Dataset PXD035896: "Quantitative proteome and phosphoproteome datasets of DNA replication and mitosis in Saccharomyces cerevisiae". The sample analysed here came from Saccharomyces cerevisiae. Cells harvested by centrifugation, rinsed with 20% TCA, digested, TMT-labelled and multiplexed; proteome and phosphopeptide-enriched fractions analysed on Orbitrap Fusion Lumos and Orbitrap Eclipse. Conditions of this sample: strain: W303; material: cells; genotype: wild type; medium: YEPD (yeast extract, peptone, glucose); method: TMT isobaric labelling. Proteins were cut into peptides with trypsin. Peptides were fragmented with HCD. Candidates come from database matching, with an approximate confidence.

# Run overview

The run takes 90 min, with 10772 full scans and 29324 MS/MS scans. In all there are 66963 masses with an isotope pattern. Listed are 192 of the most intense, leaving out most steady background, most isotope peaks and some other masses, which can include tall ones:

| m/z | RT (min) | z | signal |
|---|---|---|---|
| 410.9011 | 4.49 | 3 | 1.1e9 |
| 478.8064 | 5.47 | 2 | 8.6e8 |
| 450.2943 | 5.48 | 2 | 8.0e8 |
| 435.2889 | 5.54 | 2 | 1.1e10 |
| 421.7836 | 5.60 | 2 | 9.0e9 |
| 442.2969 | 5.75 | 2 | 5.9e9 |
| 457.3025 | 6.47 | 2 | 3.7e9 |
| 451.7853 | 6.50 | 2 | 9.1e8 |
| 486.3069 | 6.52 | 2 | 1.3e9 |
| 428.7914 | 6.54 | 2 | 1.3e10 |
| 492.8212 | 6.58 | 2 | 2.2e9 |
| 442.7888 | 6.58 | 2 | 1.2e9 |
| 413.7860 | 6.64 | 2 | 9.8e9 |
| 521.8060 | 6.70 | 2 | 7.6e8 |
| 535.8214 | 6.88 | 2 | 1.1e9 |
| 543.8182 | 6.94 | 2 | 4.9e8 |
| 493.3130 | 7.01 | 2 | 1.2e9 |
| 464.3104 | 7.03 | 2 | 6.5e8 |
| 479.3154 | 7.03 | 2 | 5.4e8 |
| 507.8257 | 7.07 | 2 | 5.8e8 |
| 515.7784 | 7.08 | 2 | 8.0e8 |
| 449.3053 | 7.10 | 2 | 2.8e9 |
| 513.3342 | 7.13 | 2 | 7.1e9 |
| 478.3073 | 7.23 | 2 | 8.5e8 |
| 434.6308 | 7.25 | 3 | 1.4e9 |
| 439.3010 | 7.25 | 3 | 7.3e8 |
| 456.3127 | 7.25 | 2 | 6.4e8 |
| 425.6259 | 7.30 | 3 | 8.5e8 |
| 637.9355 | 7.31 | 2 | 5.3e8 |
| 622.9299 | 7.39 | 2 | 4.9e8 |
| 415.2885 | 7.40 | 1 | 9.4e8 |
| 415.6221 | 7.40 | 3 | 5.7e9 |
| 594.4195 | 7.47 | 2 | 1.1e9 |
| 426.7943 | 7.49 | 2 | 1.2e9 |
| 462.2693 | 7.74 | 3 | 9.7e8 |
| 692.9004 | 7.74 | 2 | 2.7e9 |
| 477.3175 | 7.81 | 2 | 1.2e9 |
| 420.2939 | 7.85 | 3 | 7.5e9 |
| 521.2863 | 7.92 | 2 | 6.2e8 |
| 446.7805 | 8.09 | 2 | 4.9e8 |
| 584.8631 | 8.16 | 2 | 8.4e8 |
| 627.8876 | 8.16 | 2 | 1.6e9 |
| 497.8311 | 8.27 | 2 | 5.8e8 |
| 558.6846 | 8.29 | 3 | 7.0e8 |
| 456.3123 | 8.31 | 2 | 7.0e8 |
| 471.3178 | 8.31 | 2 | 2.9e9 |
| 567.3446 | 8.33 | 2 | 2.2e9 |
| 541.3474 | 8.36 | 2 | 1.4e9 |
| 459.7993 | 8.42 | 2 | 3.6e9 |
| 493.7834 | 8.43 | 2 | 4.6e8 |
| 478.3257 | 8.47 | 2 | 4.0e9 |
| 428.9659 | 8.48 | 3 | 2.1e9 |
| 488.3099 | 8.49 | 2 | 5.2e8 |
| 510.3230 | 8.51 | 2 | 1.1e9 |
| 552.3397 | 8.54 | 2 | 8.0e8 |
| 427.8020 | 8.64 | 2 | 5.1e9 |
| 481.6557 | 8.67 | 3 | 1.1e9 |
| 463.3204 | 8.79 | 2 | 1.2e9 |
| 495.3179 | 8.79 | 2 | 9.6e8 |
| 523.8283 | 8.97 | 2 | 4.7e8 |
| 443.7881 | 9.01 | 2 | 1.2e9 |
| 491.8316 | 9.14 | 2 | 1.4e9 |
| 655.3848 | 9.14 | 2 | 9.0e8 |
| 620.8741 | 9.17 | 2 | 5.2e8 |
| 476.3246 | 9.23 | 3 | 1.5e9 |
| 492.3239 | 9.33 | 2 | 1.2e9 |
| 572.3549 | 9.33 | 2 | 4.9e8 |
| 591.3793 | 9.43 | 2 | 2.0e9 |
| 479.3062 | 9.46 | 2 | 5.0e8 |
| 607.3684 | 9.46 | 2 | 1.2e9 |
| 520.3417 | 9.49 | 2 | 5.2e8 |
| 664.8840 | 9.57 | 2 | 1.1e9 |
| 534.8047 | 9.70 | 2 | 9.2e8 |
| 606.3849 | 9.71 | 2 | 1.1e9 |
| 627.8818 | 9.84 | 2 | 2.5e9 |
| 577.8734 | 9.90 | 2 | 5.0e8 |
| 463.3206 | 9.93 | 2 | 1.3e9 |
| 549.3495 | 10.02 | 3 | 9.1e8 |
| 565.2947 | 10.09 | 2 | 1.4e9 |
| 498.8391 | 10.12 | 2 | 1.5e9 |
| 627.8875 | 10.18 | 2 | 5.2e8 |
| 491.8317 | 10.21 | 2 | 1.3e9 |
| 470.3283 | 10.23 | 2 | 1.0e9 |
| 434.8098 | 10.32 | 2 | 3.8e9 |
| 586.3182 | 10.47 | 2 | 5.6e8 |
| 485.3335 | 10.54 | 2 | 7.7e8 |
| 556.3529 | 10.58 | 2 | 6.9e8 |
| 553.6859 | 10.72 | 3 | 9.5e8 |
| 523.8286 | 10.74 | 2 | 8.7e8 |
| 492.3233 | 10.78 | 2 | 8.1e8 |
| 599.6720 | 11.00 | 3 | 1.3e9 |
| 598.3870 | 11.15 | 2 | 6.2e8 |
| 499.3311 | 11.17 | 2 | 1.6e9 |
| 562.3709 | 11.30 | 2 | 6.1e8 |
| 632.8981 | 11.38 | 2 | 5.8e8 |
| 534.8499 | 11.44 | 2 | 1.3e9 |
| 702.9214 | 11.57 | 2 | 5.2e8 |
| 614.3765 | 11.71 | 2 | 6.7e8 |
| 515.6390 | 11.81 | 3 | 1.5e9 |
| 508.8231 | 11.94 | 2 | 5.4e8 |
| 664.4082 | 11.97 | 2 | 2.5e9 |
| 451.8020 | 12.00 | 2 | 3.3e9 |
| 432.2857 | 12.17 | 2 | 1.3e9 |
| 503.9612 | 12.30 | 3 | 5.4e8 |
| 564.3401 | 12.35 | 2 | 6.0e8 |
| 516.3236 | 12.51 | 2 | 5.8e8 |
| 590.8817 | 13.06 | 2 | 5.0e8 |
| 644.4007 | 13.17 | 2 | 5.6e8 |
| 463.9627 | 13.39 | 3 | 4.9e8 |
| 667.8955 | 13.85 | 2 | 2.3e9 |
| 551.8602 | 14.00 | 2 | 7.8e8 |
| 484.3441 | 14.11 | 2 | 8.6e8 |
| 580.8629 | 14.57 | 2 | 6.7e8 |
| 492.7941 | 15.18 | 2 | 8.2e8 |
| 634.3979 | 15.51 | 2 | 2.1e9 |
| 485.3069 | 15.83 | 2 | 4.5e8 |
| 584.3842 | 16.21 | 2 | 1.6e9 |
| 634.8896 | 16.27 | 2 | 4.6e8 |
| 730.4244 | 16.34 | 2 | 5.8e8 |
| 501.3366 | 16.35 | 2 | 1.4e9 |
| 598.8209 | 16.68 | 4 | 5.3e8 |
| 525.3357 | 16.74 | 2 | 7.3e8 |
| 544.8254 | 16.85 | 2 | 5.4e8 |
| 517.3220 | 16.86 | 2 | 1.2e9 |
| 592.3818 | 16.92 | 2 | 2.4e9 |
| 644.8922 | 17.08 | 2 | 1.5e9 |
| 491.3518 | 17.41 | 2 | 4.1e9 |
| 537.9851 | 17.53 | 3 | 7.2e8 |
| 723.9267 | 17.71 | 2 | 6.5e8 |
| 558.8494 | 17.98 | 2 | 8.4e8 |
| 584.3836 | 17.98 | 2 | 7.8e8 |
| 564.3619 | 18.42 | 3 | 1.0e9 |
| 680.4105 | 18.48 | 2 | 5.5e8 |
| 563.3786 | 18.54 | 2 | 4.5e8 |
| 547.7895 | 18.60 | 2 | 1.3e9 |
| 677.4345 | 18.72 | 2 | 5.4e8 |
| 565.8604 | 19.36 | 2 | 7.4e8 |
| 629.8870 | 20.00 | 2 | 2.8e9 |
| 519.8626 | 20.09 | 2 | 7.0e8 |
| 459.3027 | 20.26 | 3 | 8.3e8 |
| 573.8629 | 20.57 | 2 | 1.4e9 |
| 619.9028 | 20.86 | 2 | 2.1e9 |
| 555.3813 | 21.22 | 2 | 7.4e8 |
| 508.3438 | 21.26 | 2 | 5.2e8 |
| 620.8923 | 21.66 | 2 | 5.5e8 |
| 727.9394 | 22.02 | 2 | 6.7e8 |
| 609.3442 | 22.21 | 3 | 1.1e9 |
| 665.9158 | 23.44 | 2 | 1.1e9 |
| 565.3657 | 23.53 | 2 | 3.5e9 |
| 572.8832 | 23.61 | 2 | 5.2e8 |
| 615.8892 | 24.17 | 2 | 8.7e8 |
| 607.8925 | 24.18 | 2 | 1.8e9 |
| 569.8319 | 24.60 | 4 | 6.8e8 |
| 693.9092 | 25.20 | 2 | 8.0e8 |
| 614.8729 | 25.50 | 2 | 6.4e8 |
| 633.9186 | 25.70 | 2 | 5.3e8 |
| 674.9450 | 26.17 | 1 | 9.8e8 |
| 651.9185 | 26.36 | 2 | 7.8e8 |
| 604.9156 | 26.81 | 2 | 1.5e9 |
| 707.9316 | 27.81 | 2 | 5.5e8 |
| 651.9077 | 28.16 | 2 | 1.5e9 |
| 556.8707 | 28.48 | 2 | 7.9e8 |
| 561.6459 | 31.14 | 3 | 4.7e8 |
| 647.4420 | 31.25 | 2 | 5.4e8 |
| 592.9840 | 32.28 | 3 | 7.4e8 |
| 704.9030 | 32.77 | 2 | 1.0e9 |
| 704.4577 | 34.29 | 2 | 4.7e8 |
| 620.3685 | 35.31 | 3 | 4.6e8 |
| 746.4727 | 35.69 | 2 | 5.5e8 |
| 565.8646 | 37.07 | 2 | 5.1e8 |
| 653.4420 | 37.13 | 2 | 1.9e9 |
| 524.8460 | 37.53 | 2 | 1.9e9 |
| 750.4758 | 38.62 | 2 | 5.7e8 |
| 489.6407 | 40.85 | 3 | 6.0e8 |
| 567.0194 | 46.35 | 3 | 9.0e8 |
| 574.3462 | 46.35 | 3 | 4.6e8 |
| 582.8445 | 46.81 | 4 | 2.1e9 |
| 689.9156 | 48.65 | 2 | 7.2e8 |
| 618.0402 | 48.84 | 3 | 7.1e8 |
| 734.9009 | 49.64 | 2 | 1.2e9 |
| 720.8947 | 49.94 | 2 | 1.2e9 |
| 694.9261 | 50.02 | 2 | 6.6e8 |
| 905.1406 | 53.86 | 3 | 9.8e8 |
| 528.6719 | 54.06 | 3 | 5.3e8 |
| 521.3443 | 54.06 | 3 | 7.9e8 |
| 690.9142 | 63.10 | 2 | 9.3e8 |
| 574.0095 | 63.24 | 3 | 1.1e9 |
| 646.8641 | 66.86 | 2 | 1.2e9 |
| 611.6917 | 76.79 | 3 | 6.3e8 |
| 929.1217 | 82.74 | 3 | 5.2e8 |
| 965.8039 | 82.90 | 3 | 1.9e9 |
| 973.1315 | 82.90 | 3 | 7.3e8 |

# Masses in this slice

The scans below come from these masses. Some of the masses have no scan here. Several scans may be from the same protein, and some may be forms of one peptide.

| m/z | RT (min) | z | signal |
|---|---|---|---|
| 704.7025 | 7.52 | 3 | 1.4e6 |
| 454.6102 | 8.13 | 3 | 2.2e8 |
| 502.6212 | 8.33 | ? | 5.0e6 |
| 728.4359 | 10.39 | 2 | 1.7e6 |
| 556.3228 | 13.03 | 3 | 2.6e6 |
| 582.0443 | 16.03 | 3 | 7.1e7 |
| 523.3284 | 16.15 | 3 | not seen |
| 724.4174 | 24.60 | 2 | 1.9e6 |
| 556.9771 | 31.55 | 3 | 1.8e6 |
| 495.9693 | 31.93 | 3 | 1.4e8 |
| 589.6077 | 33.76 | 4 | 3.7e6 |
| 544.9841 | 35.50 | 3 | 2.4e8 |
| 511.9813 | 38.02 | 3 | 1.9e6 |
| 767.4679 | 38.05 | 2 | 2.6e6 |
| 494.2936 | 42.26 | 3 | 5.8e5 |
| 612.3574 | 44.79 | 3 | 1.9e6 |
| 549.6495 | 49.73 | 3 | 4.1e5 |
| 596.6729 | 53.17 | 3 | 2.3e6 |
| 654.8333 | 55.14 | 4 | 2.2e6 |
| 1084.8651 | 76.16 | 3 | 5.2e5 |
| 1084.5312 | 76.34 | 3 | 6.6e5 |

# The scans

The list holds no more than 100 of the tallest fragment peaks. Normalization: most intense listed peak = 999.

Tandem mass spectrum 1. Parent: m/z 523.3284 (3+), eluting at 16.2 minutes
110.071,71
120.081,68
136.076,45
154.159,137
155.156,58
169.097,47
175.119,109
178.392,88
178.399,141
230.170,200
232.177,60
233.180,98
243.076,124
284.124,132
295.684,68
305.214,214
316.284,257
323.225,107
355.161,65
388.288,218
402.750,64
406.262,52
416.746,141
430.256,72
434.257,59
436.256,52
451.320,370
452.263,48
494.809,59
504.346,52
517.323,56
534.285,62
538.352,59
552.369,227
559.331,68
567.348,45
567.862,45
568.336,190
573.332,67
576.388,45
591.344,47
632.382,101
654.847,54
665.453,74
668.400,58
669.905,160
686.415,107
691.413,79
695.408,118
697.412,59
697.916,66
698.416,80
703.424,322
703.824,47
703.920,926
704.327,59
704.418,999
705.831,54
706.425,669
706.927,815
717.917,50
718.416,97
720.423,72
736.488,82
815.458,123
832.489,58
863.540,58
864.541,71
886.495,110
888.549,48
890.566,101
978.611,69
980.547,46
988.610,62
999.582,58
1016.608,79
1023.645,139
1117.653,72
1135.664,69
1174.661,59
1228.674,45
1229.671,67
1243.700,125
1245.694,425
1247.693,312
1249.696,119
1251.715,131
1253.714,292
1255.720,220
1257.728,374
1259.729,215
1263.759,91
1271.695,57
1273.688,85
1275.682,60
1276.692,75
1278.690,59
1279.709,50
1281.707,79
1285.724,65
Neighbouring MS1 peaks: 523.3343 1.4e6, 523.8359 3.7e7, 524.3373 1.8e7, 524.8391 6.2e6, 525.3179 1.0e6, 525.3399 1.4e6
Proposed peptide: (+304.21)-ERLEALTK(+304.21), near certain
Peak annotations:
295.684 → b2++
305.214 → cleaved tag
406.262 → a1
416.746 → b4++
434.257 → b1
451.320 → y1
452.263 → b5++
517.323 → p-H2O+++
552.369 → y2
559.331 → b7++
567.862 → y7++
573.332 → b2-NH3
665.453 → y3
686.415 → b3-NH3
736.488 → y4
815.458 → b4-NH3
832.489 → b4
886.495 → b5-NH3
978.611 → y6
988.610 → a6
999.582 → b6-NH3
1016.608 → b6
1117.653 → b7

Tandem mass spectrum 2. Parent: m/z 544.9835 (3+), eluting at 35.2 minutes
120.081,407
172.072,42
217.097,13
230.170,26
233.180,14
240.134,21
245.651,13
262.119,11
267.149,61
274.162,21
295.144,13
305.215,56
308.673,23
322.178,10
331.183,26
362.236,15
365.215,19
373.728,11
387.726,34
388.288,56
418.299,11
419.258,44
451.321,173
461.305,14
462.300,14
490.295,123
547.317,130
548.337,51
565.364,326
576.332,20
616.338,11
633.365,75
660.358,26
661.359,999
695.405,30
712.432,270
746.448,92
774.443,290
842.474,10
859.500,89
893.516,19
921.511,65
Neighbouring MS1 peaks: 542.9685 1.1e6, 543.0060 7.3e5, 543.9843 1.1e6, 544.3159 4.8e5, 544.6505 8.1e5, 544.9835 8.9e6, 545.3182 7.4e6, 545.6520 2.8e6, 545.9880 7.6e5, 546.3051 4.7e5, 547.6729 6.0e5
Proposed peptide: (+304.21)-GGAGNIFFNK(+304.21), near certain
Peak annotations:
120.081 → immonium F
172.072 → internal GN
262.119 → internal FN
267.149 → internal FF-CO
295.144 → internal FF
305.215 → cleaved tag
362.236 → b1
419.258 → b2
451.321 → y1
462.300 → a3
490.295 → b3
547.317 → b4
548.337 → y2-NH3
565.364 → y2
633.365 → a5
661.359 → b5
695.405 → y3-NH3
712.432 → y3
746.448 → a6
774.443 → b6
842.474 → y4-NH3
859.500 → y4
893.516 → a7
921.511 → b7

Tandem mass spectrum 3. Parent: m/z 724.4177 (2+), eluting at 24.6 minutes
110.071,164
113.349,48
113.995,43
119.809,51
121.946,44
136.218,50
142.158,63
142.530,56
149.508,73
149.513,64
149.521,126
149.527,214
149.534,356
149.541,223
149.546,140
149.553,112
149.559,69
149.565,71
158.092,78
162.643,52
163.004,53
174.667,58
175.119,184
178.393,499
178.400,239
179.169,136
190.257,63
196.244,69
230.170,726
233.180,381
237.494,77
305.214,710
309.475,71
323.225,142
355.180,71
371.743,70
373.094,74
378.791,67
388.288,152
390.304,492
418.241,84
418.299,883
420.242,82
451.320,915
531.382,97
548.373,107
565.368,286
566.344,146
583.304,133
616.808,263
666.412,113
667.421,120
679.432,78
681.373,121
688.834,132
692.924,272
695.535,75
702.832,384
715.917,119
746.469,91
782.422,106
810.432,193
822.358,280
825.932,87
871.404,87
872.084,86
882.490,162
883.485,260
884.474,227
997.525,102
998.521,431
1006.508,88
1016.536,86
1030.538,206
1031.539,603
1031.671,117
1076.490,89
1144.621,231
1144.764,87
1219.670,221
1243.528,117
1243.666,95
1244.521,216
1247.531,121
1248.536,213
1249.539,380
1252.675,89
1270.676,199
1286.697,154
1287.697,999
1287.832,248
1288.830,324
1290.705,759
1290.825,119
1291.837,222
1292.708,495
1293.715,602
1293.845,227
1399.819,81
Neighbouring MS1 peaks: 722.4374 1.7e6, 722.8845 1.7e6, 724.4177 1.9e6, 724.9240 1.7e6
Proposed peptide: (+304.21)-IFTTDDK(+304.21), near certain
Peak annotations:
305.214 → cleaved tag
390.304 → a1
418.299 → b1
451.320 → y1
565.368 → b2
566.344 → y2
666.412 → b3
681.373 → y3
782.422 → y4
882.490 → b5
997.525 → b6
1030.538 → y6

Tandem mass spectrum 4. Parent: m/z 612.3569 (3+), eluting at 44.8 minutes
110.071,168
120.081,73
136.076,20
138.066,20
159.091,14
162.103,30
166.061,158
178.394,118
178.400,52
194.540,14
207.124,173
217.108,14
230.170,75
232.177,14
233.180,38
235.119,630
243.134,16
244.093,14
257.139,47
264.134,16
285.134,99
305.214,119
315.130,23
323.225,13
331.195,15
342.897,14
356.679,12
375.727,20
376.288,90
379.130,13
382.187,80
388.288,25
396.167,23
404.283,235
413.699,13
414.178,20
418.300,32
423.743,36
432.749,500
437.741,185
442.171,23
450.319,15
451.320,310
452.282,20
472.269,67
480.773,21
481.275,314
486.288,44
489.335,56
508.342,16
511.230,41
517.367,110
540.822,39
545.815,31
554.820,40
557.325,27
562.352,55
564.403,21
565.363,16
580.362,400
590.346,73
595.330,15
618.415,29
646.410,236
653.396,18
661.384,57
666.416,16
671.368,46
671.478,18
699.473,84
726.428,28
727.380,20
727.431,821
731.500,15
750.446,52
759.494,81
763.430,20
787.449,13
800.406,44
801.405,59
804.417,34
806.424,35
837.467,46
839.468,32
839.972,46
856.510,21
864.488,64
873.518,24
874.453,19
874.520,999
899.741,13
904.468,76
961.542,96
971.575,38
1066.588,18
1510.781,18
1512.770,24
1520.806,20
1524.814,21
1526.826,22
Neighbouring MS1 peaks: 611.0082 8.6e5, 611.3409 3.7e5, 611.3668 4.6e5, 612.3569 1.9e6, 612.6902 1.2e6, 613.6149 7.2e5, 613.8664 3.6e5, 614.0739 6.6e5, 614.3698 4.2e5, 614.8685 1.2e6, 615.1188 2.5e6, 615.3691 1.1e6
Proposed peptide: (+304.21)-VLELDPHFEK(+304.21), near certain
Peak annotations:
110.071 → immonium H
120.081 → immonium F
207.124 → internal PH-CO
235.119 → internal PH
243.134 → internal LE
257.139 → internal HF-CO
285.134 → internal HF
305.214 → cleaved tag
376.288 → a1
382.187 → internal PHF
396.167 → internal HFE-H2O
404.283 → b1
414.178 → internal HFE
423.743 → y4-H2O++
432.749 → y4++
451.320 → y1
472.269 → y5-H2O++
481.275 → y5++
511.230 → internal PHFE
517.367 → b2
545.815 → b7-H2O++
554.820 → b7++
562.352 → y2-H2O
580.362 → y2
595.330 → y7++
618.415 → a3
646.410 → b3
727.431 → y3
731.500 → a4
759.494 → b4
856.510 → b5-H2O
864.488 → y4
874.520 → b5
961.542 → y5
971.575 → b6

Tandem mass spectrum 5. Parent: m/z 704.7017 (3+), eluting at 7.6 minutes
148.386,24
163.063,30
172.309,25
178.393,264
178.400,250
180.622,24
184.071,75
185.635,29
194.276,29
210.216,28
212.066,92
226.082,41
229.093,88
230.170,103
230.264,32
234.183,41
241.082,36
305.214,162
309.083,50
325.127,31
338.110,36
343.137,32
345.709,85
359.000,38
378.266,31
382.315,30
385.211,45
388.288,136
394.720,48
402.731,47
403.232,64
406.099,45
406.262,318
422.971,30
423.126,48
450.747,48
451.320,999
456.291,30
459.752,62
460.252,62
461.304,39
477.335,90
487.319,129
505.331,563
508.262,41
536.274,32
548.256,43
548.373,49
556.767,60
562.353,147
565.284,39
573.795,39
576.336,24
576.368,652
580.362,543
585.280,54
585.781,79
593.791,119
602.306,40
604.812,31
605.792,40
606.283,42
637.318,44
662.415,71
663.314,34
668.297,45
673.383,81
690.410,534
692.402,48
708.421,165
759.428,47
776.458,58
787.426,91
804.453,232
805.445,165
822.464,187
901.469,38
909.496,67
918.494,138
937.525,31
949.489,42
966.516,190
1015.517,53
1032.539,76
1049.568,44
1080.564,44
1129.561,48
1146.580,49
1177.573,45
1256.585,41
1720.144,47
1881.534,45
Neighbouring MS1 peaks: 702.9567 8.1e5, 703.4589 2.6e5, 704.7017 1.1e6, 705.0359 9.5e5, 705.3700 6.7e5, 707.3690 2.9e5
Proposed peptide: (+304.21)-TVANNNNNGSNQEK(+304.21), near certain
Peak annotations:
229.093 → internal NN
305.214 → cleaved tag
343.137 → internal NNN
345.709 → y3-H2O++
378.266 → a1
402.731 → y4-H2O++
406.262 → b1
451.320 → y1
477.335 → a2
487.319 → b2-H2O
505.331 → b2
548.373 → a3
562.353 → y2-H2O
576.368 → b3
580.362 → y2
662.415 → a4
673.383 → b4-NH3
690.410 → b4
708.421 → y3
776.458 → a5
787.426 → b5-NH3
804.453 → b5
805.445 → y4-NH3
822.464 → y4
901.469 → b6-NH3
909.496 → y5
918.494 → b6
949.489 → y6-NH3
966.516 → y6
1015.517 → b7-NH3
1032.539 → b7
1080.564 → y7
1129.561 → b8-NH3
1146.580 → b8
1177.573 → y8-NH3

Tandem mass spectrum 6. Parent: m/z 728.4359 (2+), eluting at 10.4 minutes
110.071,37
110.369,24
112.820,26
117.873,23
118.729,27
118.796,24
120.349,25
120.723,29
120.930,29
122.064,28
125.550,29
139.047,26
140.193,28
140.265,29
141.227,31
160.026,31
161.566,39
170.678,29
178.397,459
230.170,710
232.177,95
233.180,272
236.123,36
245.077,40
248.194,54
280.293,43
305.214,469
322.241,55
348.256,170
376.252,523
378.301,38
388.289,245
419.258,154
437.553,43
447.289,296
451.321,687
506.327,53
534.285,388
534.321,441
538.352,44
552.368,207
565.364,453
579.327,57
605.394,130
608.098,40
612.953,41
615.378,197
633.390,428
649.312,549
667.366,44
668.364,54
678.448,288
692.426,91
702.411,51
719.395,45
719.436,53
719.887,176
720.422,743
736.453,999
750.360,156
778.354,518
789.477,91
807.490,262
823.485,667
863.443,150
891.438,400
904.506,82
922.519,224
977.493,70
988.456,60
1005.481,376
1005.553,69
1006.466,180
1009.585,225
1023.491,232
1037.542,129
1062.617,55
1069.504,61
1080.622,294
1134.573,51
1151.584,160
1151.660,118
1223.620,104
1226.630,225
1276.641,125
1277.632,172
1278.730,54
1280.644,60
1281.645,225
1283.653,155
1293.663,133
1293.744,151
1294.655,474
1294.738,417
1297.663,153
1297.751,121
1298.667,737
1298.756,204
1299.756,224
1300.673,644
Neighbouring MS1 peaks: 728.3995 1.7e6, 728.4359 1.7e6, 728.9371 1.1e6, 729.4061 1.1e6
Proposed peptide: (+304.21)-AASVSPSTK(+304.21), near certain
Peak annotations:
305.214 → cleaved tag
348.256 → a1
376.252 → b1
447.289 → b2
451.321 → y1
506.327 → a3
534.321 → b3
552.368 → y2
605.394 → a4
615.378 → b4-H2O
633.390 → b4
692.426 → a5
702.411 → b5-H2O
719.436 → p-H2O++
720.422 → b5
736.453 → y4
823.485 → y5
904.506 → b7
1005.553 → b8
1009.585 → y7
1062.617 → y8-H2O
1080.622 → y8

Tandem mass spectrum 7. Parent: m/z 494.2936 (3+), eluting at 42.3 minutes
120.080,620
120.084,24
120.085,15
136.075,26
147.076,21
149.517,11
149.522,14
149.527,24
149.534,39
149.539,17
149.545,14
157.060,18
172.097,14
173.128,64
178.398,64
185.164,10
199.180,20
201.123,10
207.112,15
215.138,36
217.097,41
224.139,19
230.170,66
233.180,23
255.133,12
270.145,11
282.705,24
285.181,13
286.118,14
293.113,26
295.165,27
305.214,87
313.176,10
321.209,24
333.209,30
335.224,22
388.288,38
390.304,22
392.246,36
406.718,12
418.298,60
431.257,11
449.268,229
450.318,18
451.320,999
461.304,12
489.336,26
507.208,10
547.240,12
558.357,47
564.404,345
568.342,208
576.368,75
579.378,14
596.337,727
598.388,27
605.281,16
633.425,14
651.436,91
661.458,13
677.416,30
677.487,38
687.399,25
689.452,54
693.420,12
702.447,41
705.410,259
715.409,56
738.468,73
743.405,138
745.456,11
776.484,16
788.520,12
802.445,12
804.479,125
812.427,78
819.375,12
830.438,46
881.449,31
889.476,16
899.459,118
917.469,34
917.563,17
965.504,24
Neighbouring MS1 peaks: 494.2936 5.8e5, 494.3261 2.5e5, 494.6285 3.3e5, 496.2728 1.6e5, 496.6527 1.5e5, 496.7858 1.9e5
Proposed peptide: (+304.21)-SGFFSSLK(+304.21), near certain
Peak annotations:
120.080 → immonium F
173.128 → internal SL-CO
201.123 → internal SL
282.705 → y2++
305.214 → cleaved tag
392.246 → b1
431.257 → b2-H2O
449.268 → b2
451.320 → y1
564.404 → y2
568.342 → a3
596.337 → b3
633.425 → y3-H2O
651.436 → y3
715.409 → a4
738.468 → y4
743.405 → b4
802.445 → a5
812.427 → b5-H2O
830.438 → b5
889.476 → a6
899.459 → b6-H2O
917.469 → b6

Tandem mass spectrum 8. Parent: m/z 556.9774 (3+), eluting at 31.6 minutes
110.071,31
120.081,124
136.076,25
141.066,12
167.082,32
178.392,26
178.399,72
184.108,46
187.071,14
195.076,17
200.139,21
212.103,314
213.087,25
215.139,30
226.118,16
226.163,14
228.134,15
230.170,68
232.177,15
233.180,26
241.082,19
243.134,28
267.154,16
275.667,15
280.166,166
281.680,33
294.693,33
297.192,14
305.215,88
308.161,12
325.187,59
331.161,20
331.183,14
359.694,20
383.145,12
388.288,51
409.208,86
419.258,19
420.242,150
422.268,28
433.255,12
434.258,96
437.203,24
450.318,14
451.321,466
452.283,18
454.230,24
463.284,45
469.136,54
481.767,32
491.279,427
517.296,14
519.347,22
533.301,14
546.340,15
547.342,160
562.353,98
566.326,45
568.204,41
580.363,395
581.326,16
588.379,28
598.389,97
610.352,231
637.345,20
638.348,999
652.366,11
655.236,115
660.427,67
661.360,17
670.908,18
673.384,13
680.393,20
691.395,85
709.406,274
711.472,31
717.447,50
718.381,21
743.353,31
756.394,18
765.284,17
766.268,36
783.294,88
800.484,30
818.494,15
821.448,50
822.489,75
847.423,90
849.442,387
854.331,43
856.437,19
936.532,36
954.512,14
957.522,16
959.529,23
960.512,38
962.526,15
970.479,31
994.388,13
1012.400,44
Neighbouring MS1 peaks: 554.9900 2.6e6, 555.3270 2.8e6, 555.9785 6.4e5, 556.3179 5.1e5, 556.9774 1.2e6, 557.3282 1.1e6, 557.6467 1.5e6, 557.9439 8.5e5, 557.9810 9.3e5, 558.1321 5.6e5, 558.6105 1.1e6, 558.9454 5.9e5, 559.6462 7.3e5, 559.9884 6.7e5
Proposed peptide: (+304.21)-NNQIANEEK(+304.21) at M+1, likely or (+304.21)-NNQIAN(+0.98)EEK(+304.21), long shot
Either deamidation, or the instrument picked a heavier isotope.
Peak annotations (first sequence):
226.163 → y1++
281.680 → y2-H2O++
305.215 → cleaved tag
419.258 → b1
451.321 → y1
533.301 → b2
562.353 → y2-H2O
580.363 → y2
661.360 → b3
691.395 → y3-H2O
709.406 → y3
959.529 → b6

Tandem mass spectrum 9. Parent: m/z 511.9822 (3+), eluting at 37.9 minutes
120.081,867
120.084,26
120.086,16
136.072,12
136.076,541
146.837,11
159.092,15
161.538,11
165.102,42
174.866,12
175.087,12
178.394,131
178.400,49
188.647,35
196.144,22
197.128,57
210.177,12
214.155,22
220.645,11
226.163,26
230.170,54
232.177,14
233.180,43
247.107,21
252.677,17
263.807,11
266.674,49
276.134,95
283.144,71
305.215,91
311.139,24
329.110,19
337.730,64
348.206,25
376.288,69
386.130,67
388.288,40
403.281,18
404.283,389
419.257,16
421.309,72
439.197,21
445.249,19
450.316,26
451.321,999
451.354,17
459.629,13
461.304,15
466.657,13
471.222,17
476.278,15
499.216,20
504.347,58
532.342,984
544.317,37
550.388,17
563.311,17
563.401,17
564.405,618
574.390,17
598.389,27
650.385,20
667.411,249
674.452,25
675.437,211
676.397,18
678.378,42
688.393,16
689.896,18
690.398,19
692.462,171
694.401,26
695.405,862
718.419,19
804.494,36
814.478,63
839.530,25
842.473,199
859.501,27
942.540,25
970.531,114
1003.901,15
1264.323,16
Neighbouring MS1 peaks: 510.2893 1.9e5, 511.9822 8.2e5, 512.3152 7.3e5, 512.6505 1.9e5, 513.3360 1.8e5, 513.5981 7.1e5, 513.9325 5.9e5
Proposed peptide: (+304.21)-VQYFQIK(+304.21), near certain
Peak annotations:
120.081 → immonium F
136.076 → immonium Y
226.163 → y1++
276.134 → internal FQ
283.144 → internal YF-CO
305.215 → cleaved tag
311.139 → internal YF
376.288 → a1
404.283 → b1
439.197 → internal QYF
451.321 → y1
504.347 → a2
532.342 → b2
564.405 → y2
667.411 → a3
674.452 → y3-H2O
675.437 → y3-NH3
678.378 → b3-NH3
692.462 → y3
695.405 → b3
814.478 → a4
839.530 → y4
842.473 → b4
942.540 → a5
970.531 → b5

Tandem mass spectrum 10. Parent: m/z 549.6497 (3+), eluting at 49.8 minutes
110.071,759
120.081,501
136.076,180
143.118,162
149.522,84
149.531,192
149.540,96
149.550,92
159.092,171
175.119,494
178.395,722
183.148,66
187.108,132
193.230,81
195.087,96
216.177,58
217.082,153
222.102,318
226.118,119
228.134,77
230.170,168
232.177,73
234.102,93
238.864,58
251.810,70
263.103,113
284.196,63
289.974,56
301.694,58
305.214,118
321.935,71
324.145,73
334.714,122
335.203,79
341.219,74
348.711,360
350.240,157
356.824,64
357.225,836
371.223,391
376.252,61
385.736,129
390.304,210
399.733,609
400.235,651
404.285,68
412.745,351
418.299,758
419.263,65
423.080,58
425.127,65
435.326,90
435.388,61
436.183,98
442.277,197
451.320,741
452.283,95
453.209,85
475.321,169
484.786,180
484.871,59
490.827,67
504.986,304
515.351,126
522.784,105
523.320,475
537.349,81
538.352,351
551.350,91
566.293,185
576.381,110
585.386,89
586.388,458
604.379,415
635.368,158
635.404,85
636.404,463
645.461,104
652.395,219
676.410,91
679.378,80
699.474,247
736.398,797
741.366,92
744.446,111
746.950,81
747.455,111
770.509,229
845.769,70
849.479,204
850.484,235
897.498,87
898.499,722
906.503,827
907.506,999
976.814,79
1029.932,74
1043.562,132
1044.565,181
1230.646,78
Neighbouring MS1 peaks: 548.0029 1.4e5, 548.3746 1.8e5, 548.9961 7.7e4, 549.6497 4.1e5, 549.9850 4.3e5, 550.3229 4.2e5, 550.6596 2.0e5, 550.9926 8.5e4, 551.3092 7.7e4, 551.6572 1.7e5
Proposed peptide: (+304.21)-LWHGIGILYDR, near certain
Peak annotations:
110.071 → immonium H
136.076 → immonium Y
159.092 → immonium W
175.119 → y1
228.134 → internal GIG
284.196 → internal IGI
305.214 → cleaved tag
341.219 → internal GIGI
371.223 → b3++
390.304 → a1
399.733 → b4++
418.299 → b1
436.183 → y3-NH3
453.209 → y3
484.786 → b6++
566.293 → y4
576.381 → a2
604.379 → b2
679.378 → y5
736.398 → y6
849.479 → y7
906.503 → y8
1043.562 → y9

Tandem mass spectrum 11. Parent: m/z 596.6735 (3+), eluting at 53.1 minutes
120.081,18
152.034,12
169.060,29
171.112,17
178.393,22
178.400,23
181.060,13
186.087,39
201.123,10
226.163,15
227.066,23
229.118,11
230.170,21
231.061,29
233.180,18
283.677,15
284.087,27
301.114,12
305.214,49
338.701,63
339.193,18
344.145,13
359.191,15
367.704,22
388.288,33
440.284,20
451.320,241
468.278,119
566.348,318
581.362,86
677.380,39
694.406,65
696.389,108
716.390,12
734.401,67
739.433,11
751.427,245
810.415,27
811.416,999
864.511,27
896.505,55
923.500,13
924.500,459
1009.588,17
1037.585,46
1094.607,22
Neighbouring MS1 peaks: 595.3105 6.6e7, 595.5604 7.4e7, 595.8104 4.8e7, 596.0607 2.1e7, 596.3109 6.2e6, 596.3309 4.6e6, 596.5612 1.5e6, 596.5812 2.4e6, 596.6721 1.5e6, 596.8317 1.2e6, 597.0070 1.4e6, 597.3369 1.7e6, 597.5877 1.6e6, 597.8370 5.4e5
Proposed peptide: (+304.21)-YLDDLLGQDK(+304.21), near certain
Peak annotations:
171.112 → internal LG
186.087 → internal GQ
201.123 → internal LD-CO
226.163 → y1++
229.118 → internal LD
231.061 → internal DD
283.677 → y2++
301.114 → internal GQD
305.214 → cleaved tag
338.701 → y3-H2O++
339.193 → y3-NH3++
344.145 → internal LDD
367.704 → y4-NH3++
440.284 → a1
451.320 → y1
468.278 → b1
566.348 → y2
581.362 → b2
677.380 → y3-NH3
694.406 → y3
696.389 → b3
734.401 → y4-NH3
751.427 → y4
811.416 → b4
864.511 → y5
896.505 → a5
924.500 → b5
1009.588 → a6
1037.585 → b6
1094.607 → b7

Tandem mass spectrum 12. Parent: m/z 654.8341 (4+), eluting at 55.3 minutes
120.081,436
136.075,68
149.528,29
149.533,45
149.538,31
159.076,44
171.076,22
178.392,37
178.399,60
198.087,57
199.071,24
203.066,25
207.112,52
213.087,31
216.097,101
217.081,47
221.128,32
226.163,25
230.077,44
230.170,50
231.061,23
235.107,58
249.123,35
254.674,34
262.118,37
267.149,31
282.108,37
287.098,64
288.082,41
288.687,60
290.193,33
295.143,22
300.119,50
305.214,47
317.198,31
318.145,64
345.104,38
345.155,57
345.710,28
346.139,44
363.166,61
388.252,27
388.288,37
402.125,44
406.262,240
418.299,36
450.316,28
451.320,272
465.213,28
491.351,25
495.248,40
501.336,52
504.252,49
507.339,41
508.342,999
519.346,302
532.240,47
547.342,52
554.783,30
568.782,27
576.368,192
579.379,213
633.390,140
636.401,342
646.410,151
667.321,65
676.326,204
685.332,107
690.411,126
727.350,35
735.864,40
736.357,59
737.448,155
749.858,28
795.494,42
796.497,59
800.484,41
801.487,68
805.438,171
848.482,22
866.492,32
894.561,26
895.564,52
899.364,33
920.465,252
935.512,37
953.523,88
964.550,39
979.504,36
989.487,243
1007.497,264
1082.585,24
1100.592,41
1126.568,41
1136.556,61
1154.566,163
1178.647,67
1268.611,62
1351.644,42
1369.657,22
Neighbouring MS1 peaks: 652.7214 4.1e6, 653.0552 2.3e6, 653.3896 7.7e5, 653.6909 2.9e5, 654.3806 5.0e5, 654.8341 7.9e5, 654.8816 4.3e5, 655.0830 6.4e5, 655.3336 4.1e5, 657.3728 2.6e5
Proposed peptide: no peptide assigned

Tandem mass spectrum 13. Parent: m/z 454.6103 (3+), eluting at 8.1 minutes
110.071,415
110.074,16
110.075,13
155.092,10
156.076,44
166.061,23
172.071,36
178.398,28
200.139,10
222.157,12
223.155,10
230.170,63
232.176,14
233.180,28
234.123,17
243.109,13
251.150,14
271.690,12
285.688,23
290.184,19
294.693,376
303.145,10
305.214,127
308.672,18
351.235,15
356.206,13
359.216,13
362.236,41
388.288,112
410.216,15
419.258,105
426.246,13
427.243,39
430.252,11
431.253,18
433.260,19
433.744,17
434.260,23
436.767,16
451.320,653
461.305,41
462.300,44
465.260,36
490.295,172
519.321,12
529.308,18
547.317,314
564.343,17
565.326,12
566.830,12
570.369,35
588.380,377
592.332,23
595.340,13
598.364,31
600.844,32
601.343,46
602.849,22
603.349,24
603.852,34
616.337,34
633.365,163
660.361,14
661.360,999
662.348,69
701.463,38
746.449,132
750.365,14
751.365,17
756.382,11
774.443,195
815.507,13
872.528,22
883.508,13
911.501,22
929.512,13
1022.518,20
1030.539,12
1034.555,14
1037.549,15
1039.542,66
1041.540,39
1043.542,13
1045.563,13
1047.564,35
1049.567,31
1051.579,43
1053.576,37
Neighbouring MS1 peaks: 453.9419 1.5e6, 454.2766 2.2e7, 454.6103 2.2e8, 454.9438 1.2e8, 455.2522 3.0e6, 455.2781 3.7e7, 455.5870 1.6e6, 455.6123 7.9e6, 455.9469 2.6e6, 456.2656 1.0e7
Proposed peptide: (+304.21)-GGAGNIHK(+304.21), near certain
Peak annotations:
110.071 → immonium H
172.071 → internal GN
223.155 → internal IH-CO
243.109 → internal AGN
251.150 → internal IH
294.693 → y2++
305.214 → cleaved tag
351.235 → y3++
362.236 → b1
419.258 → b2
436.767 → y5++
451.320 → y1
462.300 → a3
490.295 → b3
519.321 → a4
529.308 → b4-H2O
547.317 → b4
570.369 → y2-H2O
588.380 → y2
633.365 → a5
661.360 → b5
701.463 → y3
746.449 → a6
774.443 → b6
815.507 → y4
872.528 → y5
883.508 → a7
911.501 → b7

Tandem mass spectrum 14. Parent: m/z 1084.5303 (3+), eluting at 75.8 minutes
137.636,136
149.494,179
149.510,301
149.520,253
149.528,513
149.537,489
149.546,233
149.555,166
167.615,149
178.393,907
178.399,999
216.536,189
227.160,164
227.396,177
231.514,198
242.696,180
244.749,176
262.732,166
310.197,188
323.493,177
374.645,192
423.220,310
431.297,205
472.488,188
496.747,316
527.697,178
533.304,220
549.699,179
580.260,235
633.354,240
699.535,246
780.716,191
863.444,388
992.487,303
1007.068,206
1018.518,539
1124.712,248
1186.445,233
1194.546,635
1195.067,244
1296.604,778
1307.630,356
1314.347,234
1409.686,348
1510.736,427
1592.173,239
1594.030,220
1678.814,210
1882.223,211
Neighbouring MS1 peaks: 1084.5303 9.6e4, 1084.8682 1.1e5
Proposed peptide: (+304.21)-DVNTEESDLFSTVTLYDNEEIGSLTR, very likely
Peak annotations:
533.304 → y5
633.354 → b3
863.444 → b5
992.487 → b6
1018.518 → y9
1194.546 → b8
1195.067 → y21++
1296.604 → y11
1307.630 → b9
1409.686 → y12
1510.736 → y13

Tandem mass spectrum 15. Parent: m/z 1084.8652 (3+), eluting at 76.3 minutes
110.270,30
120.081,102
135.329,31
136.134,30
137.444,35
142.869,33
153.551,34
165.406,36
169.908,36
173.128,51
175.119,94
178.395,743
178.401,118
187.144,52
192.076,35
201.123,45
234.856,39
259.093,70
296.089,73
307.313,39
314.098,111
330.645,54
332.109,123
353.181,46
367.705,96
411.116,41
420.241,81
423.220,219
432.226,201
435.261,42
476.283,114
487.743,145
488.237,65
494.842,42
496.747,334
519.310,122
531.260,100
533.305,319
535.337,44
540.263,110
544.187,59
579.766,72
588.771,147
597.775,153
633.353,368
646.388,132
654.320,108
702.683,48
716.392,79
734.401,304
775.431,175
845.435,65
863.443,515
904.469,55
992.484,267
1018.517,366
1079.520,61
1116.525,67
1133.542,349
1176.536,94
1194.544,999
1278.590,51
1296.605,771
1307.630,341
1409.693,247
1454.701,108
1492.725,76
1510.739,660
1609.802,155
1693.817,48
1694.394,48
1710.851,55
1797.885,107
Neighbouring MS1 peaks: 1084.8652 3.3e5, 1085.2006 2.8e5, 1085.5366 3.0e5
Proposed peptide: (+304.21)-DVNTEESDLFSTVTLYDNEEIGSLTR at M+1, near certain
Peak annotations:
120.081 → immonium F
173.128 → internal TV-CO
175.119 → y1
201.123 → internal TV
259.093 → internal EE
314.098 → internal ESD-H2O
332.109 → internal ESD
420.241 → b1
476.283 → y4
519.310 → b2
533.305 → y5
633.353 → b3
646.388 → y6
716.392 → b4-H2O
734.401 → b4
775.431 → y7
845.435 → b5-H2O
863.443 → b5
904.469 → y8
992.484 → b6
1018.517 → y9
1079.520 → b7
1116.525 → y10-NH3
1133.542 → y10
1176.536 → b8-H2O
1194.544 → b8
1278.590 → y11-H2O
1296.605 → y11
1307.630 → b9
1409.693 → y12
1454.701 → b10
1492.725 → y13-H2O
1510.739 → y13
1609.802 → y14
1693.817 → y15-NH3
1710.851 → y15
1797.885 → y16

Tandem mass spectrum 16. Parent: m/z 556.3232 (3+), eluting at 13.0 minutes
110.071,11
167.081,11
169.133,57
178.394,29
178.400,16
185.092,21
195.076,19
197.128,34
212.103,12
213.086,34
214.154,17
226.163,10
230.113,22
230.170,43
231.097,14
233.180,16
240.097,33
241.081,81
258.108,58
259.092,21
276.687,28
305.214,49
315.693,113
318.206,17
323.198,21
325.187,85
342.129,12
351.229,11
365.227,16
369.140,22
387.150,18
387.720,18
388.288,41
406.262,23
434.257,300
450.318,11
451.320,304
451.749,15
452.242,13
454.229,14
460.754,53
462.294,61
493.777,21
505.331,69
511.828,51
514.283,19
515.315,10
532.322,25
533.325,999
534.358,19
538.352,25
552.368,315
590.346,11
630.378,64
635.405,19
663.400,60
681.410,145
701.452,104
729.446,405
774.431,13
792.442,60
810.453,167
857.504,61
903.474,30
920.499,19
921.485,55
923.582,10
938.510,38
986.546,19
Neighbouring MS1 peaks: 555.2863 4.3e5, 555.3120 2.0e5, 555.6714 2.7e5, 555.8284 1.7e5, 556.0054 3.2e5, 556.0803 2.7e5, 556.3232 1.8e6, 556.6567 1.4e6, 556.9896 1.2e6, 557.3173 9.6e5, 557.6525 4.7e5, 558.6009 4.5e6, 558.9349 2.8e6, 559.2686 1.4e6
Proposed peptide: (+304.21)-EVPVQEETK(+304.21), near certain
Peak annotations:
169.133 → internal VP-CO
197.128 → internal VP
213.086 → internal ET-H2O
226.163 → y1++
230.113 → internal QE-CO
231.097 → internal ET
240.097 → internal QE-H2O
241.081 → internal EE-H2O
258.108 → internal QE
259.092 → internal EE
276.687 → y2++
305.214 → cleaved tag
325.187 → internal PVQ
369.140 → internal QEE-H2O
387.150 → internal QEE
406.262 → a1
434.257 → b1
451.320 → y1
454.229 → internal PVQE
460.754 → y5-H2O++
505.331 → a2
515.315 → b2-H2O
533.325 → b2
534.358 → y2-H2O
552.368 → y2
630.378 → b3
663.400 → y3-H2O
681.410 → y3
701.452 → a4
729.446 → b4
792.442 → y4-H2O
810.453 → y4
857.504 → b5
920.499 → y5-H2O
921.485 → y5-NH3
938.510 → y5
986.546 → b6

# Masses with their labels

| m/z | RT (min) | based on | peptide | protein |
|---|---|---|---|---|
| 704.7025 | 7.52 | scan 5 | (+304.21)-TVANNNNNGSNQEK(+304.21) | PAR32 |
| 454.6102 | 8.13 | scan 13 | (+304.21)-GGAGNIHK(+304.21) | PAR32 |
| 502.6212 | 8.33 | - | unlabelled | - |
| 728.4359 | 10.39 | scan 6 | (+304.21)-AASVSPSTK(+304.21) | CYC8 |
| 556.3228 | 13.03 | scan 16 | (+304.21)-EVPVQEETK(+304.21) | TIF4631 |
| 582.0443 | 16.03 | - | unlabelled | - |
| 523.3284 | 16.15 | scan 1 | (+304.21)-ERLEALTK(+304.21) | CYC8 |
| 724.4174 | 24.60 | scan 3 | (+304.21)-IFTTDDK(+304.21) | CDC19 |
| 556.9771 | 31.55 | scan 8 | (+304.21)-NNQIANEEK(+304.21) at M+1 (uncertain) | APE1 |
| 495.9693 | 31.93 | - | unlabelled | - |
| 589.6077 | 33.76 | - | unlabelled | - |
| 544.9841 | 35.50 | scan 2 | (+304.21)-GGAGNIFFNK(+304.21) | PAR32 |
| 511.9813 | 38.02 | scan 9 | (+304.21)-VQYFQIK(+304.21) | APE1 |
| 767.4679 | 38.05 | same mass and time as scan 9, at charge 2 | (+304.21)-VQYFQIK(+304.21) | APE1 |
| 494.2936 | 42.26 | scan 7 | (+304.21)-SGFFSSLK(+304.21) | PAR32 |
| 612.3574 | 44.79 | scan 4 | (+304.21)-VLELDPHFEK(+304.21) | CYC8 |
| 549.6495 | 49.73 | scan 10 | (+304.21)-LWHGIGILYDR | CYC8 |
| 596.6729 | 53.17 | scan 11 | (+304.21)-YLDDLLGQDK(+304.21) | MNN2 |
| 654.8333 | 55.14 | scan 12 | unlabelled | - |
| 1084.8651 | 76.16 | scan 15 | (+304.21)-DVNTEESDLFSTVTLYDNEEIGSLTR at M+1 | APE1 |
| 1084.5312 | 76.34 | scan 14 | (+304.21)-DVNTEESDLFSTVTLYDNEEIGSLTR | APE1 |

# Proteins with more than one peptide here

- Scans 1, 4, 6 and 10: 4 peptides of General transcriptional corepressor CYC8 (CYC8, P14922). These scans cover residues 152-162, 176-185, 403-410 and 813-821 of its 966 residues.
- Scans 2, 5, 7 and 13: 4 peptides of Protein PAR32 (PAR32, Q12515). These scans cover residues 26-33, 51-64, 160-169 and 284-291 of its 295 residues.
- Scans 8, 9, 14 and 15: 3 peptides of Vacuolar aminopeptidase 1 (APE1, P14904). These scans cover residues 25-33, 321-346 and 441-447 of its 514 residues.